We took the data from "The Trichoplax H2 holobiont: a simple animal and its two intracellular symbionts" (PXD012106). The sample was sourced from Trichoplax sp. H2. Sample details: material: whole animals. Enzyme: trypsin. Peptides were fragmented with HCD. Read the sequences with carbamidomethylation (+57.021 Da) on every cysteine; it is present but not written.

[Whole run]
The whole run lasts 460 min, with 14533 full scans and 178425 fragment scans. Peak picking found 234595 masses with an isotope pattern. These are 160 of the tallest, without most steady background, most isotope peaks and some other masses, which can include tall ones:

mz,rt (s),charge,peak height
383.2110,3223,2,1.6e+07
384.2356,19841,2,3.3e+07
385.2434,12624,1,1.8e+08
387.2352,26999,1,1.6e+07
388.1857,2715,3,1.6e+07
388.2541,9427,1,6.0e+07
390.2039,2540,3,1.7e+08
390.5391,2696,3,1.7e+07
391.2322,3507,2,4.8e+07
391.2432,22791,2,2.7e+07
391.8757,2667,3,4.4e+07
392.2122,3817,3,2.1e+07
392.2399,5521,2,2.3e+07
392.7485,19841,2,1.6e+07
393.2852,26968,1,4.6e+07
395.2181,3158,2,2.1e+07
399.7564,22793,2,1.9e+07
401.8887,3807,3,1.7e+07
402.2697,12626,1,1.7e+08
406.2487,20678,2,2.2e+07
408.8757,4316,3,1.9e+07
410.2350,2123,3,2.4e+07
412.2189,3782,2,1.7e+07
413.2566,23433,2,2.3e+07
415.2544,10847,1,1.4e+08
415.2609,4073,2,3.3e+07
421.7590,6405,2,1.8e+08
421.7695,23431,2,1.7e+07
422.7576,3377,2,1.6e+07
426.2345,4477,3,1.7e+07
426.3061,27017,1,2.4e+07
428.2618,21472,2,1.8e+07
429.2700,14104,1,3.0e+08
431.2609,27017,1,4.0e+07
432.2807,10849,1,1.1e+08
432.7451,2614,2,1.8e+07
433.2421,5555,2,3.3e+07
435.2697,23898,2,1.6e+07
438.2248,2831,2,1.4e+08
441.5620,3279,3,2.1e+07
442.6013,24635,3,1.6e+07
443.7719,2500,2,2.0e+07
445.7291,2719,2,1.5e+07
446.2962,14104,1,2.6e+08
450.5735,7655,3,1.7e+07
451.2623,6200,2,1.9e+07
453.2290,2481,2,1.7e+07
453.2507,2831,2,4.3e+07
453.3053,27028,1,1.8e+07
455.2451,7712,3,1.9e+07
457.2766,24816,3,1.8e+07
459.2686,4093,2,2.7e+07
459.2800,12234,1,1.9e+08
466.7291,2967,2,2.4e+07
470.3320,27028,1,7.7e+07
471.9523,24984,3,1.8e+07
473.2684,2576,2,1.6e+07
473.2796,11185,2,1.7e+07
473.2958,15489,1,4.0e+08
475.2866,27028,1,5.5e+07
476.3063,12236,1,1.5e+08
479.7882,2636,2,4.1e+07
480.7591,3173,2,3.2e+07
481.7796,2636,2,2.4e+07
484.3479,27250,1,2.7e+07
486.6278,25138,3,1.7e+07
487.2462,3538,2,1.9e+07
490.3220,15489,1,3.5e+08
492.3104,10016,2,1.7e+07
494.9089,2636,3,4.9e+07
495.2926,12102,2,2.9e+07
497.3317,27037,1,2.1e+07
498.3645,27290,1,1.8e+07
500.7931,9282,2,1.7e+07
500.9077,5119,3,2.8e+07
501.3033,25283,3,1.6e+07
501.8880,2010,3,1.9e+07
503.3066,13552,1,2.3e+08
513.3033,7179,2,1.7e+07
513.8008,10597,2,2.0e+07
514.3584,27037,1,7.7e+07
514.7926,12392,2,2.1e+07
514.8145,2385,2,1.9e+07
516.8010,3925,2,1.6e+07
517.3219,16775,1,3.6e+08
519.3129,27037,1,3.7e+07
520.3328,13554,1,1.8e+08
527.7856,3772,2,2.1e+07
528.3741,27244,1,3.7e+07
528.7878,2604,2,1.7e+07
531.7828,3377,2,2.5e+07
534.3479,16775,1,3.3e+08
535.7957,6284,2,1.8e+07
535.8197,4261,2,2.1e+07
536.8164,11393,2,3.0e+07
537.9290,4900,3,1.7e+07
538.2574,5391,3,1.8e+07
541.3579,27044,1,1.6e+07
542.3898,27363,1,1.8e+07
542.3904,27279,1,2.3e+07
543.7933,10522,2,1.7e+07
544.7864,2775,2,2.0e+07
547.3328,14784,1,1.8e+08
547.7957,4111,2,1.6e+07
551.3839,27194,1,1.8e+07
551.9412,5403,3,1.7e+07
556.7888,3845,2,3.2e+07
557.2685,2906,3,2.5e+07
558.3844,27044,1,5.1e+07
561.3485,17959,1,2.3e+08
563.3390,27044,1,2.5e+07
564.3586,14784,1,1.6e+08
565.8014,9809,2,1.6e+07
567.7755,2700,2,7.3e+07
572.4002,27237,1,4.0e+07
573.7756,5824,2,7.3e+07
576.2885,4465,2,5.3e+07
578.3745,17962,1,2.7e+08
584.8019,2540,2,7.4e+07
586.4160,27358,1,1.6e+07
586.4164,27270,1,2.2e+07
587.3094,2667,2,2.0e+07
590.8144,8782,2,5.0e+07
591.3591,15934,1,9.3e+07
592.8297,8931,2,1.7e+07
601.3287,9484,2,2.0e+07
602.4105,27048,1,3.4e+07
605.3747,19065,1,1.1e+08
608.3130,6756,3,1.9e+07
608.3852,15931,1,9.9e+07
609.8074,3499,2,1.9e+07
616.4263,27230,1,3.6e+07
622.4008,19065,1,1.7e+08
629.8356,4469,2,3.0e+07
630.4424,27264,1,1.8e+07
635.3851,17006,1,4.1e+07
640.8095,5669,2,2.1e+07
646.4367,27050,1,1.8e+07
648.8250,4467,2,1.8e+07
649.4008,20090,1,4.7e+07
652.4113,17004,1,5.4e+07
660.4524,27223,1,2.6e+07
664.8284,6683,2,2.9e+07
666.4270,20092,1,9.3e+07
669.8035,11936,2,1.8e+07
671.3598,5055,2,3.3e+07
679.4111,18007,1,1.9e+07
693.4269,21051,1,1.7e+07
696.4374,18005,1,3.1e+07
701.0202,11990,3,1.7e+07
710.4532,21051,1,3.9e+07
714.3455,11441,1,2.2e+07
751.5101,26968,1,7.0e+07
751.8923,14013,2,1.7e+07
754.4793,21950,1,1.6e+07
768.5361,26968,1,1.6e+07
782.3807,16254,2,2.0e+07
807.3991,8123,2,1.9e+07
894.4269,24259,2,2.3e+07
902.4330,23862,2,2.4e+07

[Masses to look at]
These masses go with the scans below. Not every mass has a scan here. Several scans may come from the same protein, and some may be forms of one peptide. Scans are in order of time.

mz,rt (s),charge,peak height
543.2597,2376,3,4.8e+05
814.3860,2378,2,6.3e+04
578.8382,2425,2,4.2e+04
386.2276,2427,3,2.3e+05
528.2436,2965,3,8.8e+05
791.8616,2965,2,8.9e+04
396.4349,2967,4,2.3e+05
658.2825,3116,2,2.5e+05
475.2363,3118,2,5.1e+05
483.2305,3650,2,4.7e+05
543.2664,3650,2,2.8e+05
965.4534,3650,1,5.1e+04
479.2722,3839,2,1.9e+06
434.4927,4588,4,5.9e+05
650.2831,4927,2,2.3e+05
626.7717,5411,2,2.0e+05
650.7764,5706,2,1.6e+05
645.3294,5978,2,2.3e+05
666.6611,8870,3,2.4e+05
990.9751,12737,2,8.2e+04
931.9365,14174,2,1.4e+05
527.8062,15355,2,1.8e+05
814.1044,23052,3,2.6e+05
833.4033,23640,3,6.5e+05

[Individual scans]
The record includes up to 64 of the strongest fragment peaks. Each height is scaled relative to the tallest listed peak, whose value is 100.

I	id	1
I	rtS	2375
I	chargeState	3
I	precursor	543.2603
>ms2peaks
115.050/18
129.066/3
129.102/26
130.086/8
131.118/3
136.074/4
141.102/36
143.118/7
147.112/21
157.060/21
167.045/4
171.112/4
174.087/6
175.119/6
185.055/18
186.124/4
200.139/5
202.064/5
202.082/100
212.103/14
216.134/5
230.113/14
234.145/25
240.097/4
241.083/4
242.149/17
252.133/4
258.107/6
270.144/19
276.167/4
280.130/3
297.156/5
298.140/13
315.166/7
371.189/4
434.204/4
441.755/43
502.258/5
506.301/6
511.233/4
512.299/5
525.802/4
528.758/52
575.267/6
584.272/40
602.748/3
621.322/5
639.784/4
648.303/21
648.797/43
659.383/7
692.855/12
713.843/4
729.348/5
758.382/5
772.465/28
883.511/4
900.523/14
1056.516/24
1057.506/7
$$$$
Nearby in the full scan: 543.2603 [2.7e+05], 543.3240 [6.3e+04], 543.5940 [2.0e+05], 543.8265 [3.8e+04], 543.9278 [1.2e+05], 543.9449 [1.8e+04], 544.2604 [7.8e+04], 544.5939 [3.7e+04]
Likeliest peptide: SNIQEPNSHNSSVSK (confidence 0.99)
From: Srp40 C-terminal domain-containing protein (TRIADDRAFT_59313, B3S4R0, Trichoplax adhaerens)
Peak identities: y1 +K 147.112, y2 +S 234.145, y6 621.322, y7 +H 758.382, y10 +PNS 1056.516, y10^2 528.758, y13^2 +IQE 713.843, b2 +SN 202.082, b3 +I 315.166, y1-H2O 129.102, y1-NH3 130.086, y2-H2O 216.134, y11-H2O^2 584.272, y12-H2O^2 648.303, y12-NH3^2 648.797, b2-NH3 185.055, b3-H2O 297.156, b3-NH3 298.140, a2 174.087, int(PN) 212.103, int(QE-CO) 230.113, int(QE-H2O) 240.097, int(IQ) 242.149, int(QE) 258.107, int(IQE) 371.189

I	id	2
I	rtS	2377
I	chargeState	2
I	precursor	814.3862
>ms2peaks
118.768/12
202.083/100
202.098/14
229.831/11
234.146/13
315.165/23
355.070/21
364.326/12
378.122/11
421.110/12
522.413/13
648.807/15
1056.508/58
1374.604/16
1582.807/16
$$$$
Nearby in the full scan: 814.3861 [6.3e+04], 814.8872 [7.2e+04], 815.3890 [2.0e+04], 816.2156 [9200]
Same neutral mass as scan 1, at another charge and at about the same time. Recurring here: that scan's b2, b3, y2 and y10.
Likeliest peptide: SNIQEPNSHNSSVSK (confidence 0.90)
From: Srp40 C-terminal domain-containing protein (TRIADDRAFT_59313, B3S4R0, Trichoplax adhaerens)
Peak identities: y2 +SK 234.146, y10 1056.508, b2 +SN 202.083, b3 +I 315.165, y12-NH3^2 648.807

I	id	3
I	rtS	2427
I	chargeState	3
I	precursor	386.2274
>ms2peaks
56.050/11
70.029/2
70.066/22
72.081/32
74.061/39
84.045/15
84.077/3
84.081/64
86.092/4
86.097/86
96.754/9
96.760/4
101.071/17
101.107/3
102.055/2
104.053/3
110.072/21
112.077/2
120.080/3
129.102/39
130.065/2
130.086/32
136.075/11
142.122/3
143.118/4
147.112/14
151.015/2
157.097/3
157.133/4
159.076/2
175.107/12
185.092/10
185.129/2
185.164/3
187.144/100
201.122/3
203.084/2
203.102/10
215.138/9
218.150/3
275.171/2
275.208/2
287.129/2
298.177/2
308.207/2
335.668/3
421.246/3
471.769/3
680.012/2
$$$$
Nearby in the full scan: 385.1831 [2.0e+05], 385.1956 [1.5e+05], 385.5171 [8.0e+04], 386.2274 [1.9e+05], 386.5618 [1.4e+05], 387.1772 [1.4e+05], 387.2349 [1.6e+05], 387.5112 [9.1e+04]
Likeliest peptide: TLTTLTNHKK (confidence 0.85)
From: Pleiotropic regulator 1 (TRIADDRAFT_26014, B3RXB7, Trichoplax adhaerens)
Peak identities: y1 +K 147.112, y1^2 74.061, y2 +K 275.208, y7^2 421.246, y8^2 +T 471.769, b2 +TL 215.138, y1-H2O 129.102, y1-NH3 130.086, b3-H2O 298.177, a2 187.144, int(TT-CO) 175.107, int(TT-H2O) 185.092, int(TT) 203.102, imm. K-NH3 84.081, imm. L/I 86.097, imm. K 101.107, imm. H 110.072

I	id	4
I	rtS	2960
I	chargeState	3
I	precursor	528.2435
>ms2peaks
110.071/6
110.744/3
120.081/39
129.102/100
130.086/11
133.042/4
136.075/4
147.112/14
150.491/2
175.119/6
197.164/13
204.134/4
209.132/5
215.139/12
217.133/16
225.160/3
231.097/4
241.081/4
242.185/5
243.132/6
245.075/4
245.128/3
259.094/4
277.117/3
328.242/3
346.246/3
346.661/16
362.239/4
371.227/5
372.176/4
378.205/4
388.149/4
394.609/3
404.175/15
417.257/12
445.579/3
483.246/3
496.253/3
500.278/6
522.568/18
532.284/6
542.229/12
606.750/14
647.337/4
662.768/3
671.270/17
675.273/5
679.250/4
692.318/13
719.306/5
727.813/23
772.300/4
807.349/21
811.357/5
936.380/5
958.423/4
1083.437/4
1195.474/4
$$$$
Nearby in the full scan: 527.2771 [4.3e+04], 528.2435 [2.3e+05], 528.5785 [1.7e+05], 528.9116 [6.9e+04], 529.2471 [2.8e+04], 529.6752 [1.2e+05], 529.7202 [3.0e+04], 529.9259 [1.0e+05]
Likeliest peptide: KLEEFEDCDRNK (confidence 0.99)
From: Proteasome subunit alpha type (TRIADDRAFT_33023, B3SC20, Trichoplax adhaerens)
Peak identities: y1 +K 147.112, y3 +RN 417.257, y3^2 209.132, y4 +D 532.284, y5 +C 692.318, y5^2 346.661, y6 +D 807.349, y6^2 404.175, y7 +E 936.380, y8 +F 1083.437, y8^2 542.229, y9^2 +E 606.750, y10^2 +E 671.270, y11^2 +L 727.813, b2 +KL 242.185, b3 +E 371.227, b4 +E 500.278, b5 +F 647.337, y1-H2O 129.102, y1-NH3 130.086, y9-NH3 1195.474, y10-NH3^2 662.768, y11-NH3^2 719.306, b2-NH3 225.160, b4-NH3 483.246, parent-NH3^3 522.568, int(LE-CO) 215.139, int(EE-CO) 231.097, int(EE-H2O) 241.081, int(LE) 243.132, int(ED) 245.075, int(EE) 259.094, int(EF) 277.117, int(LEE) 372.176, imm. F 120.081, imm. C(cam) 133.042

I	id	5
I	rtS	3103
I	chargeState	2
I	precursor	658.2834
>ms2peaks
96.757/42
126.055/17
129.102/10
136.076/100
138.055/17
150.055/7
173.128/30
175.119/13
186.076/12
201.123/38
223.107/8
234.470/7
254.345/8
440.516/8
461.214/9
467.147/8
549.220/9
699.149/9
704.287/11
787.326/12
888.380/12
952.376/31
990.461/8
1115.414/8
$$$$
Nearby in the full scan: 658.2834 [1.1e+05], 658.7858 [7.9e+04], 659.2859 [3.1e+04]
Likeliest peptide: ISYTM[+15.9949]NENGDR (confidence 0.99)
From: Translocon-associated protein subunit beta (TRIADDRAFT_61383, B3SAU5, Trichoplax adhaerens)
Peak identities: y1 +R 175.119, y4 +NGD 461.214, y6 +NE 704.287, y8 +TM[+15.9949] 952.376, b2 +IS 201.123, y8-CH4SO 888.380, y9-H2O^2 549.220, a2 173.128, imm. Y 136.076

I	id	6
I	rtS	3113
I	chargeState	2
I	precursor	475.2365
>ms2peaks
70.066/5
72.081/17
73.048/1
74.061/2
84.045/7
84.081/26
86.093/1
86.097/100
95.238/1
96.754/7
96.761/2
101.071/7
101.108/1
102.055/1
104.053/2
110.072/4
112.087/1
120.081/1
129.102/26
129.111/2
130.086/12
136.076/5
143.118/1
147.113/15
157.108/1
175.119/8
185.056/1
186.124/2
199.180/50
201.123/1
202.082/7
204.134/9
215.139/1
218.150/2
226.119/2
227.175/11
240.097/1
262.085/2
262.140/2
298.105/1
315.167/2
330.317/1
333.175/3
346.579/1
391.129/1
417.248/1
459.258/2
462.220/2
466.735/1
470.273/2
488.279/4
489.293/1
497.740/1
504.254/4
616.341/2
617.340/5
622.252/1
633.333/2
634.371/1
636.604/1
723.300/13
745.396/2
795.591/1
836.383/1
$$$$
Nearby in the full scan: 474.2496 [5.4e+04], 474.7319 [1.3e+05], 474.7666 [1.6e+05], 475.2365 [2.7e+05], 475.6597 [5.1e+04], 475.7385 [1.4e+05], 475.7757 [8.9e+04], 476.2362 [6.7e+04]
Likeliest peptide: LITCEADK (confidence 0.99)
From: Pleiotropic regulator 1 (TRIADDRAFT_26014, B3RXB7, Trichoplax adhaerens)
Peak identities: y1 +K 147.113, y2 +D 262.140, y3 +A 333.175, y4 +E 462.220, y5 +C 622.252, y6 +T 723.300, y7 +I 836.383, b2 +LI 227.175, y1-H2O 129.102, y1-NH3 130.086, y3-H2O 315.167, a2 199.180, int(IT) 215.139, int(TC) 262.085, int(TCE) 391.129, imm. T 74.061, imm. E-H2O 84.045, imm. K-NH3 84.081, imm. L/I 86.097, imm. K 101.108, imm. E 102.055

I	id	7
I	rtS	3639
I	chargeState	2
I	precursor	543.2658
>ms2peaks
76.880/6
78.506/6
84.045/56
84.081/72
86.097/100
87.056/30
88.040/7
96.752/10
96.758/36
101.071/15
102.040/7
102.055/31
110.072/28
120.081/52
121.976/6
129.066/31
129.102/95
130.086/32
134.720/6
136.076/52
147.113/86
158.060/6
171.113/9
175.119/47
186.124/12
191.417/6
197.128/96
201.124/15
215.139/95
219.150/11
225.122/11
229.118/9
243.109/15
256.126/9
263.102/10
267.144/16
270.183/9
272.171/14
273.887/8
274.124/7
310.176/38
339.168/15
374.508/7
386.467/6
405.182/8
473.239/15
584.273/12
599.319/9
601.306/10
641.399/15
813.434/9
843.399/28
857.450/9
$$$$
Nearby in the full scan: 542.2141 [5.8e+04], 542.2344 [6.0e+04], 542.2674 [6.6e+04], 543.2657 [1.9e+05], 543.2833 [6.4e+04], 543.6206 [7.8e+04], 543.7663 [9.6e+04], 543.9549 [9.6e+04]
Likeliest peptide: not identified

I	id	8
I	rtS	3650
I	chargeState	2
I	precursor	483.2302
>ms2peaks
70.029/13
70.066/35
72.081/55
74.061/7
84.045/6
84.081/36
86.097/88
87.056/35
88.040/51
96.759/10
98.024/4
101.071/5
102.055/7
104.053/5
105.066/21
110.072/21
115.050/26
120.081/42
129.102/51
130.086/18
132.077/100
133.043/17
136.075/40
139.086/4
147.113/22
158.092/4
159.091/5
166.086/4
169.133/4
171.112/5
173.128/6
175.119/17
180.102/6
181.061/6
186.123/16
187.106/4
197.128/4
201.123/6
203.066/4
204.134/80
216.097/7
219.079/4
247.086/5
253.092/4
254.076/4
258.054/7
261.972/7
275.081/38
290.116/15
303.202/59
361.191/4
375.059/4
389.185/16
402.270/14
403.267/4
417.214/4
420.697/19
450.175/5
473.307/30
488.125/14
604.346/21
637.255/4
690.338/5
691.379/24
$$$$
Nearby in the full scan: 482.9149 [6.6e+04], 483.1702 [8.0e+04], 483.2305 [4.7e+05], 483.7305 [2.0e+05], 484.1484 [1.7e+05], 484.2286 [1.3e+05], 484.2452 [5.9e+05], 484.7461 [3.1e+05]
Likeliest peptide: NCSMAVVGK (confidence 0.99)
From: Proteasome subunit alpha type (TRIADDRAFT_33023, B3SC20, Trichoplax adhaerens)
Peak identities: y1 +K 147.113, y2 +G 204.134, y3 +V 303.202, y4 +V 402.270, y5 +A 473.307, y6 +M 604.346, y7 +S 691.379, b2 +NC 275.081, y1-H2O 129.102, y1-NH3 130.086, y2-H2O 186.123, y2-NH3 187.106, b2-NH3 258.054, a1 87.056, a2 247.086, int(SMA) 290.116, int(SMAV) 389.185, imm. V 72.081, imm. K-NH3 84.081, imm. M 104.053, imm. C(cam) 133.043

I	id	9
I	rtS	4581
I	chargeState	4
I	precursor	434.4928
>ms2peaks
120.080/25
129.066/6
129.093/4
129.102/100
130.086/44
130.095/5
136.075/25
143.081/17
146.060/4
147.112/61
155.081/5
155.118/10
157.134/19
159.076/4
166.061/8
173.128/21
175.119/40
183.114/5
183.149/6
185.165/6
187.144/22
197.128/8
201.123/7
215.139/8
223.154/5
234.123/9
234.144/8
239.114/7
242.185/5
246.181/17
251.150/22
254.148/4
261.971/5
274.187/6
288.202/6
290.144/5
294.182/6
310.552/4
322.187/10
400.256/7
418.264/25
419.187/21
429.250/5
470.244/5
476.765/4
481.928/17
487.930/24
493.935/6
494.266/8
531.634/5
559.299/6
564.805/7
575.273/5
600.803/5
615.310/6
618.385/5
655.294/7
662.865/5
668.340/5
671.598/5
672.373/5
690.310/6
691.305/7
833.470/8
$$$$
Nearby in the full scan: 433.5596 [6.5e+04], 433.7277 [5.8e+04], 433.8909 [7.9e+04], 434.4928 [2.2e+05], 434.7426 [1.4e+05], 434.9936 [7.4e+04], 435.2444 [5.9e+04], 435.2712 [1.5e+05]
Likeliest peptide: AAIHTLTGHTNTVATVK (confidence 0.99)
From: Pleiotropic regulator 1 (TRIADDRAFT_26014, B3RXB7, Trichoplax adhaerens)
Peak identities: y1 +K 147.112, y2 +V 246.181, y4 +AT 418.264, y6 +TV 618.385, y8 +TN 833.470, y11^2 +TGH 564.805, y14^3 +HTL 493.935, y15^3 +I 531.634, b2 +AA 143.081, b5 +IHT 494.266, b11^2 559.299, y1-H2O 129.102, y1-NH3 130.086, y4-H2O 400.256, y4-NH3^2 201.123, y9-H2O^2 476.765, y13-H2O^2 662.865, b12-H2O^2 600.803, int(AIH) 322.187

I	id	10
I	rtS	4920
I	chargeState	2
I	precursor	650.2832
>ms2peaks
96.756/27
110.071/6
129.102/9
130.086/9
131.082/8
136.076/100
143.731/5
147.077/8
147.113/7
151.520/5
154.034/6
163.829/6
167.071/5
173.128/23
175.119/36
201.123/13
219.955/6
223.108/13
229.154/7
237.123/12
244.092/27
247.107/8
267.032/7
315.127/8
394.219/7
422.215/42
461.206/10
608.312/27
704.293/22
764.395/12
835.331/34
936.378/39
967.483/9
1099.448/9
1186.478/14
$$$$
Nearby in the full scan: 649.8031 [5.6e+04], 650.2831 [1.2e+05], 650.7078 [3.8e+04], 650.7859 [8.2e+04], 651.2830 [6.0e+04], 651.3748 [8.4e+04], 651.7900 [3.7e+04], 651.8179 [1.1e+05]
Compared with scan 5, this peptide measures about 16.00 Da lighter. The peaks in common include scan 5's b2, y1, y4 and y6. Shifted by that mass: that scan's y8 to 936.378.
Likeliest peptide: ISYTMNENGDR (confidence 0.99)
From: Translocon-associated protein subunit beta (TRIADDRAFT_61383, B3SAU5, Trichoplax adhaerens)
Peak identities: y1 +R 175.119, y4 +NGD 461.206, y6 +NE 704.293, y7 +M 835.331, y8 +T 936.378, y9 +Y 1099.448, y10 +S 1186.478, b2 +IS 201.123, a2 173.128, int(NE) 244.092, imm. Y 136.076

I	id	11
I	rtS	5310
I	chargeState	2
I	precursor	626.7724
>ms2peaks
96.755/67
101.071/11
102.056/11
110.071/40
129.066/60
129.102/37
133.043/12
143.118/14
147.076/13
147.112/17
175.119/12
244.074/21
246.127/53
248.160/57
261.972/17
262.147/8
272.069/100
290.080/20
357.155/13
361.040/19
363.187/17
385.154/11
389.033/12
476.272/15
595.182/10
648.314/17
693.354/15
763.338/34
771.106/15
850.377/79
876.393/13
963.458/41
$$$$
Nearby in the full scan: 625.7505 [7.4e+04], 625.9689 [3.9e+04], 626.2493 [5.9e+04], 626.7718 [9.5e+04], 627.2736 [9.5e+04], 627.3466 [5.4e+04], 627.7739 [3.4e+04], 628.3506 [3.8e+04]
Likeliest peptide: ECLSDGDLDTK (confidence 0.99)
From: Proteasome subunit alpha type (TRIADDRAFT_33023, B3SC20, Trichoplax adhaerens)
Peak identities: y1 +K 147.112, y2 +T 248.160, y3 +D 363.187, y4 +L 476.272, y6 +GD 648.314, y7 +D 763.338, y8 +S 850.377, y9 +L 963.458, b2 +EC 290.080, y1-H2O 129.102, b2-H2O 272.069, b3-H2O 385.154, a1 102.056, imm. C(cam) 133.043

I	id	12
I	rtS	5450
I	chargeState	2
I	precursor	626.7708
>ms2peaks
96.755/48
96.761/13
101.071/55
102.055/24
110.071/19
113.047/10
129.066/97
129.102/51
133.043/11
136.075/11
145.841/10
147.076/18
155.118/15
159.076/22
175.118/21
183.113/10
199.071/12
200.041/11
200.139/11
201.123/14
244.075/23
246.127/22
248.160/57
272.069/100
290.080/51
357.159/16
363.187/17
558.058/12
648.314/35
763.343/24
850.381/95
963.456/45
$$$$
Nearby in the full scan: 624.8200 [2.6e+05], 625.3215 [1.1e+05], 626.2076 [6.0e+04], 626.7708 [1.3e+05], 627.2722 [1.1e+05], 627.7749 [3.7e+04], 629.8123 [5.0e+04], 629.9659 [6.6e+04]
Same precursor as scan 11, but 2 min later. Recurring here: scan 11's b2, y2, y3, y6, y7, y8 and y9.
Likeliest peptide: ECLSDGDLDTK (confidence 0.99)
From: Proteasome subunit alpha type (TRIADDRAFT_33023, B3SC20, Trichoplax adhaerens)
Peak identities: y2 +TK 248.160, y3 +D 363.187, y6 +GDL 648.314, y7 +D 763.343, y8 +S 850.381, y9 +L 963.456, b2 +EC 290.080, y1-H2O 129.102, b2-H2O 272.069, a1 102.055, int(LS-H2O) 183.113, int(LS) 201.123, imm. C(cam) 133.043

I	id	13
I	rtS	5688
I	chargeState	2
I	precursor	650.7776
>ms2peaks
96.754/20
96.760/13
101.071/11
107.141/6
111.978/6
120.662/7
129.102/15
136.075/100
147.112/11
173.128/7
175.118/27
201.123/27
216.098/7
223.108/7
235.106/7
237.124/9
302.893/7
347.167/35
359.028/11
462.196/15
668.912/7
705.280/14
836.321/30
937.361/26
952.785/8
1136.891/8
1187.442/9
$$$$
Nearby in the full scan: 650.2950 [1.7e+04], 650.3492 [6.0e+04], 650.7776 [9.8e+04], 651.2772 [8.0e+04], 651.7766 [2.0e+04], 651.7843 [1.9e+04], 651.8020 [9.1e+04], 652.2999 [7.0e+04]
Compared with scan 10, the neutral mass is about 0.99 Da heavier. Shared peaks include that scan's b2 and y1. Moved by the same mass: scan 10's y4 to 462.196, y6 to 705.280, y7 to 836.321, y8 to 937.361, y10 to 1187.442.
Likeliest peptide: ISYTMNEN[+0.9840]GDR (confidence 0.98)
From: Translocon-associated protein subunit beta (TRIADDRAFT_61383, B3SAU5, Trichoplax adhaerens)
Peak identities: y1 +R 175.118, y3 +GD 347.167, y4 +N[+0.9840] 462.196, y6 +NE 705.280, y7 +M 836.321, y8 +T 937.361, y10 +SY 1187.442, b2 +IS 201.123, a2 173.128, imm. Y 136.075

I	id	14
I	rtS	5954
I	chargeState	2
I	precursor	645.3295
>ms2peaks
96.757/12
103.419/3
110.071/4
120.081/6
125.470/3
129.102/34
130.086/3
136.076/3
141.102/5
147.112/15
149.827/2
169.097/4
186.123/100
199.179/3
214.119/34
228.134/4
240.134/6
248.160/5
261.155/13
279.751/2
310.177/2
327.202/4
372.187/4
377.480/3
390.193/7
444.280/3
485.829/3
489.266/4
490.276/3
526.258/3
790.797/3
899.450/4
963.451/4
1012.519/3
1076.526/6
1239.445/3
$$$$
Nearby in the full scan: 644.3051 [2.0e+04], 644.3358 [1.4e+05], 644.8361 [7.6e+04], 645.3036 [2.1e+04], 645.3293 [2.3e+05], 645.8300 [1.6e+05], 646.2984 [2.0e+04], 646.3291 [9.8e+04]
Likeliest peptide: NVLNNM[+15.9949]VVENK (confidence 0.99)
From: Translocon-associated protein subunit beta (TRIADDRAFT_61383, B3SAU5, Trichoplax adhaerens)
Peak identities: y1 +K 147.112, y2 +N 261.155, y3 +E 390.193, y4 +V 489.266, y8 963.451, y9 +L 1076.526, b2 +NV 214.119, b3 +L 327.202, y1-H2O 129.102, y1-NH3 130.086, y3-H2O 372.187, y8-CH4SO 899.450, b3-NH3 310.177, a2 186.123, int(LN) 228.134

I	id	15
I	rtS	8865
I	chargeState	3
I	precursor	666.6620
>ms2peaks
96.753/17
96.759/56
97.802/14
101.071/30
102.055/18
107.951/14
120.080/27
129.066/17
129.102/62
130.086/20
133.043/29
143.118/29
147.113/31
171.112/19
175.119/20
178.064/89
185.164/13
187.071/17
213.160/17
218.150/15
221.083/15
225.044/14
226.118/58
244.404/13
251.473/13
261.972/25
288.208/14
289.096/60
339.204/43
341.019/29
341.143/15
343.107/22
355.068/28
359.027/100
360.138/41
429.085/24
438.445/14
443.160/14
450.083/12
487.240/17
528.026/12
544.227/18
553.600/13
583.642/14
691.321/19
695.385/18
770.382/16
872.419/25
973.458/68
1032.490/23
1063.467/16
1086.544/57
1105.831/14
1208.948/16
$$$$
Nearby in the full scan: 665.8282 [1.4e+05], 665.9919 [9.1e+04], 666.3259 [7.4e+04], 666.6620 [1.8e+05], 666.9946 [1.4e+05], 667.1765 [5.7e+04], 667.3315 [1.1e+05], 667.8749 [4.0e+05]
Likeliest peptide: CQAVDPQIITGSHDSTIR (confidence 0.90)
From: Pleiotropic regulator 1 (TRIADDRAFT_26014, B3RXB7, Trichoplax adhaerens)
Peak identities: y1 +R 175.119, y2 +I 288.208, y8 872.419, y9 +T 973.458, y9^2 487.240, y10 +I 1086.544, y14^2 770.382, b2 +CQ 289.096, b3 +A 360.138, b3-NH3 343.107, a1 133.043, int(PQI) 339.204, int(DPQ) 341.143, imm. Q 101.071

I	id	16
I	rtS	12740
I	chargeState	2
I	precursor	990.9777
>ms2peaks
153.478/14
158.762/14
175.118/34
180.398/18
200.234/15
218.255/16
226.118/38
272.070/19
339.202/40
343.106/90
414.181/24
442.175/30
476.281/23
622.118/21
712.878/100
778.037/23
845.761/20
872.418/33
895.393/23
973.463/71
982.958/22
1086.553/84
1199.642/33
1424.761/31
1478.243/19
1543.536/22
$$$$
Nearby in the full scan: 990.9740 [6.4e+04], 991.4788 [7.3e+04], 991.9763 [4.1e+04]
Against scan 15, the neutral mass is about 17.02 Da lighter. Shared peaks include that scan's y1, y8, y9 and y10. Moved by the same mass: scan 15's b2 to 272.070, b3 to 343.106.
Likeliest peptide: CQ[-17.0265]AVDPQIITGSHDSTIR (confidence 0.75)
From: Pleiotropic regulator 1 (TRIADDRAFT_26014, B3RXB7, Trichoplax adhaerens), if the peptide is right
Peak identities: y1 +R 175.118, y4 +STI 476.281, y8 872.418, y9 +T 973.463, y10 +I 1086.553, y11 +I 1199.642, y13 +PQ 1424.761, y13^2 712.878, b2 +CQ[-17.0265] 272.070, b3 +A 343.106, b4 +V 442.175, b8 895.393, a4 414.181, int(PQ) 226.118, int(PQI) 339.202

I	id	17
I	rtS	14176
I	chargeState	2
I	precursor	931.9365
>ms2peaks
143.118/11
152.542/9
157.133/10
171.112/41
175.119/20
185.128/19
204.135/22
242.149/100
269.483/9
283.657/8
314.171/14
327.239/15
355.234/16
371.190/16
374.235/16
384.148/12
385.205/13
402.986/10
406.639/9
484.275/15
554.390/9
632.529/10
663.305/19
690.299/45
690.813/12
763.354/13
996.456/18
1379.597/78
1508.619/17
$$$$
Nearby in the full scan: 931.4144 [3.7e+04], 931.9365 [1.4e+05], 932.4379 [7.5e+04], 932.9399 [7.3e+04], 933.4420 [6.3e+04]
Likeliest peptide: AVAIEPGNDWFATGSGDR (confidence 0.90)
From: Pleiotropic regulator 1 (TRIADDRAFT_26014, B3RXB7, Trichoplax adhaerens)
Peak identities: y1 +R 175.119, y7 663.305, y9 +WF 996.456, y13 1379.597, y13^2 690.299, y14 +E 1508.619, b2 +AV 171.112, b3 +A 242.149, b4 +I 355.234, b5 +E 484.275, a2 143.118, a4 327.239, int(AI-CO) 157.133, int(AI) 185.128, int(AIE) 314.171, int(PGND) 384.148

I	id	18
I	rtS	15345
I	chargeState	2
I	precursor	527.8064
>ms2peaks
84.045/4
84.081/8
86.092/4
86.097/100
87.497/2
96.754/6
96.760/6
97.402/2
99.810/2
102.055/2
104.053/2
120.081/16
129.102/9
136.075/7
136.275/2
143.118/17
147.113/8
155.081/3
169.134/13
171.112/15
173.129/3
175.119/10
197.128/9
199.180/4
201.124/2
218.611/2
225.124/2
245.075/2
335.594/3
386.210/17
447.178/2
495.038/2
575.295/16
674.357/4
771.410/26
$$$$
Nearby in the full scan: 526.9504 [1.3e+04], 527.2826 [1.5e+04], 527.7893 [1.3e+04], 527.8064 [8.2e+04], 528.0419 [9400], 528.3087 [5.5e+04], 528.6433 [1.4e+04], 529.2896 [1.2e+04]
Likeliest peptide: GILPVVWDR (confidence 0.99)
From: Translocon-associated protein subunit beta (TRIADDRAFT_61383, B3SAU5, Trichoplax adhaerens)
Peak identities: y1 +R 175.119, y4 +VWD 575.295, y5 +V 674.357, y6 +P 771.410, y6^2 386.210, b2 +GI 171.112, a2 143.118, int(PV-CO) 169.134, int(PV) 197.128, imm. L/I 86.097

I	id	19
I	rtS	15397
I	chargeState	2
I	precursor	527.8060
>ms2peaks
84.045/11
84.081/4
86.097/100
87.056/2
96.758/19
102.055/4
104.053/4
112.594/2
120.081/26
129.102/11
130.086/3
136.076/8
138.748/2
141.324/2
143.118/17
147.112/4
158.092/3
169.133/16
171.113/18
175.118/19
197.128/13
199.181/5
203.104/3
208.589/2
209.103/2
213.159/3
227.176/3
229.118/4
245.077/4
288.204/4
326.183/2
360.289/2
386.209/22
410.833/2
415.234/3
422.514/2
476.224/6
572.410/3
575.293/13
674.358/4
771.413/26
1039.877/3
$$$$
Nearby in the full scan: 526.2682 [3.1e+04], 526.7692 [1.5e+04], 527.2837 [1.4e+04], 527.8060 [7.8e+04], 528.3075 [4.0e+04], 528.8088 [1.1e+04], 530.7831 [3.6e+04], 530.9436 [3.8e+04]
Same precursor as scan 18. Shared peaks include that scan's b2, y1, y4, y5, y6 and y6^2.
Likeliest peptide: GILPVVWDR (confidence 0.99)
From: Translocon-associated protein subunit beta (TRIADDRAFT_61383, B3SAU5, Trichoplax adhaerens)
Peak identities: y1 +R 175.118, y3 +WD 476.224, y4 +V 575.293, y5 +V 674.358, y6 +P 771.413, y6^2 386.209, b2 +GI 171.113, y1-NH3 158.092, a2 143.118, int(PV-CO) 169.133, int(PV) 197.128, int(IL-CO) 199.181, int(IL) 227.176, imm. L/I 86.097

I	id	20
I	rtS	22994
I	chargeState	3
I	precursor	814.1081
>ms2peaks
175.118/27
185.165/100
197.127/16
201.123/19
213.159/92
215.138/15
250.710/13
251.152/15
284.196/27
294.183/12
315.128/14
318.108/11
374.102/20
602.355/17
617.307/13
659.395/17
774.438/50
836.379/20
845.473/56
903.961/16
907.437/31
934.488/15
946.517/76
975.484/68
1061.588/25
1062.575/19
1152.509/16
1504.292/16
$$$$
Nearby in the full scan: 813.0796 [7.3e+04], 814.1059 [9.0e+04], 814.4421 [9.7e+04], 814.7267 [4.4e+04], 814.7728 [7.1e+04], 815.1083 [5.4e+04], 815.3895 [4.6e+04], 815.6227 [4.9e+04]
Likeliest peptide: VLAIDDHIGVGFSGLTADAQVLTK (confidence 0.90)
From: Proteasome subunit alpha type (TRIADDRAFT_33023, B3SC20, Trichoplax adhaerens)
Peak identities: y7 774.438, y8 +A 845.473, y9 +T 946.517, b2 +VL 213.159, b3 +A 284.196, b9 934.488, a2 185.165, int(LT-H2O) 197.127, int(LT) 215.138, int(HI) 251.152, int(DAQ) 315.128

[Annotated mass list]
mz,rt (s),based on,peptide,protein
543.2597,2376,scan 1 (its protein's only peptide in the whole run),SNIQEPNSHNSSVSK,Srp40 C-terminal domain-containing protein (B3S4R0) (rests on one peptide)
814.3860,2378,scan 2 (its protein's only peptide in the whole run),SNIQEPNSHNSSVSK,Srp40 C-terminal domain-containing protein (B3S4R0) (rests on one peptide)
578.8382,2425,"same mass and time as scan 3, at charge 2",TLTTLTNHKK,Pleiotropic regulator 1 (B3RXB7)
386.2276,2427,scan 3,TLTTLTNHKK,Pleiotropic regulator 1 (B3RXB7)
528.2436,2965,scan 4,KLEEFEDCDRNK,Proteasome subunit alpha type (B3SC20)
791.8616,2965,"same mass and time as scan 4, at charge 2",KLEEFEDCDRNK,Proteasome subunit alpha type (B3SC20)
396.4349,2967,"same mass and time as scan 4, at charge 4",KLEEFEDCDRNK,Proteasome subunit alpha type (B3SC20)
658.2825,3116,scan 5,ISYTM[+15.9949]NENGDR,Translocon-associated protein subunit beta (B3SAU5)
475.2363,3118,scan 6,LITCEADK,Pleiotropic regulator 1 (B3RXB7)
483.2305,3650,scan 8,NCSMAVVGK,Proteasome subunit alpha type (B3SC20)
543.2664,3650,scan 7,not assigned,-
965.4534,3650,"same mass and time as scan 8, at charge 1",NCSMAVVGK,Proteasome subunit alpha type (B3SC20)
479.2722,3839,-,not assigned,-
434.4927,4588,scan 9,AAIHTLTGHTNTVATVK,Pleiotropic regulator 1 (B3RXB7)
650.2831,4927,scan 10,ISYTMNENGDR,Translocon-associated protein subunit beta (B3SAU5)
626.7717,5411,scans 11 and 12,ECLSDGDLDTK,Proteasome subunit alpha type (B3SC20)
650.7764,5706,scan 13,ISYTMNEN[+0.9840]GDR,Translocon-associated protein subunit beta (B3SAU5)
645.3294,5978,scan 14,NVLNNM[+15.9949]VVENK,Translocon-associated protein subunit beta (B3SAU5)
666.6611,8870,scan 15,CQAVDPQIITGSHDSTIR,Pleiotropic regulator 1 (B3RXB7)
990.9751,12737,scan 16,CQ[-17.0265]AVDPQIITGSHDSTIR (uncertain),"Pleiotropic regulator 1 (B3RXB7), if the peptide is right"
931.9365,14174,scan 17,AVAIEPGNDWFATGSGDR,Pleiotropic regulator 1 (B3RXB7)
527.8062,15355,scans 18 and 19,GILPVVWDR,Translocon-associated protein subunit beta (B3SAU5)
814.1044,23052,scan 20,VLAIDDHIGVGFSGLTADAQVLTK,Proteasome subunit alpha type (B3SC20)
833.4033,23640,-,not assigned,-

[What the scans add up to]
- Scans 3, 6, 9, 15 and 17: 5 peptides of Pleiotropic regulator 1 (TRIADDRAFT_26014, B3RXB7, Trichoplax adhaerens). These scans cover residues 205-222, 317-351, 360-369 and 473-480 of its 510 residues. Scan 16 may belong here too.
- Scans 4, 8, 11, 12 and 20: 4 peptides of Proteasome subunit alpha type (TRIADDRAFT_33023, B3SC20, Trichoplax adhaerens). These scans cover residues 62-85, 174-185 and 196-215 of its 235 residues.
- Scans 5, 10, 13, 14, 18 and 19: 3 peptides of Translocon-associated protein subunit beta (TRIADDRAFT_61383, B3SAU5, Trichoplax adhaerens). These scans cover residues 11-21, 57-65 and 93-103 of its 166 residues.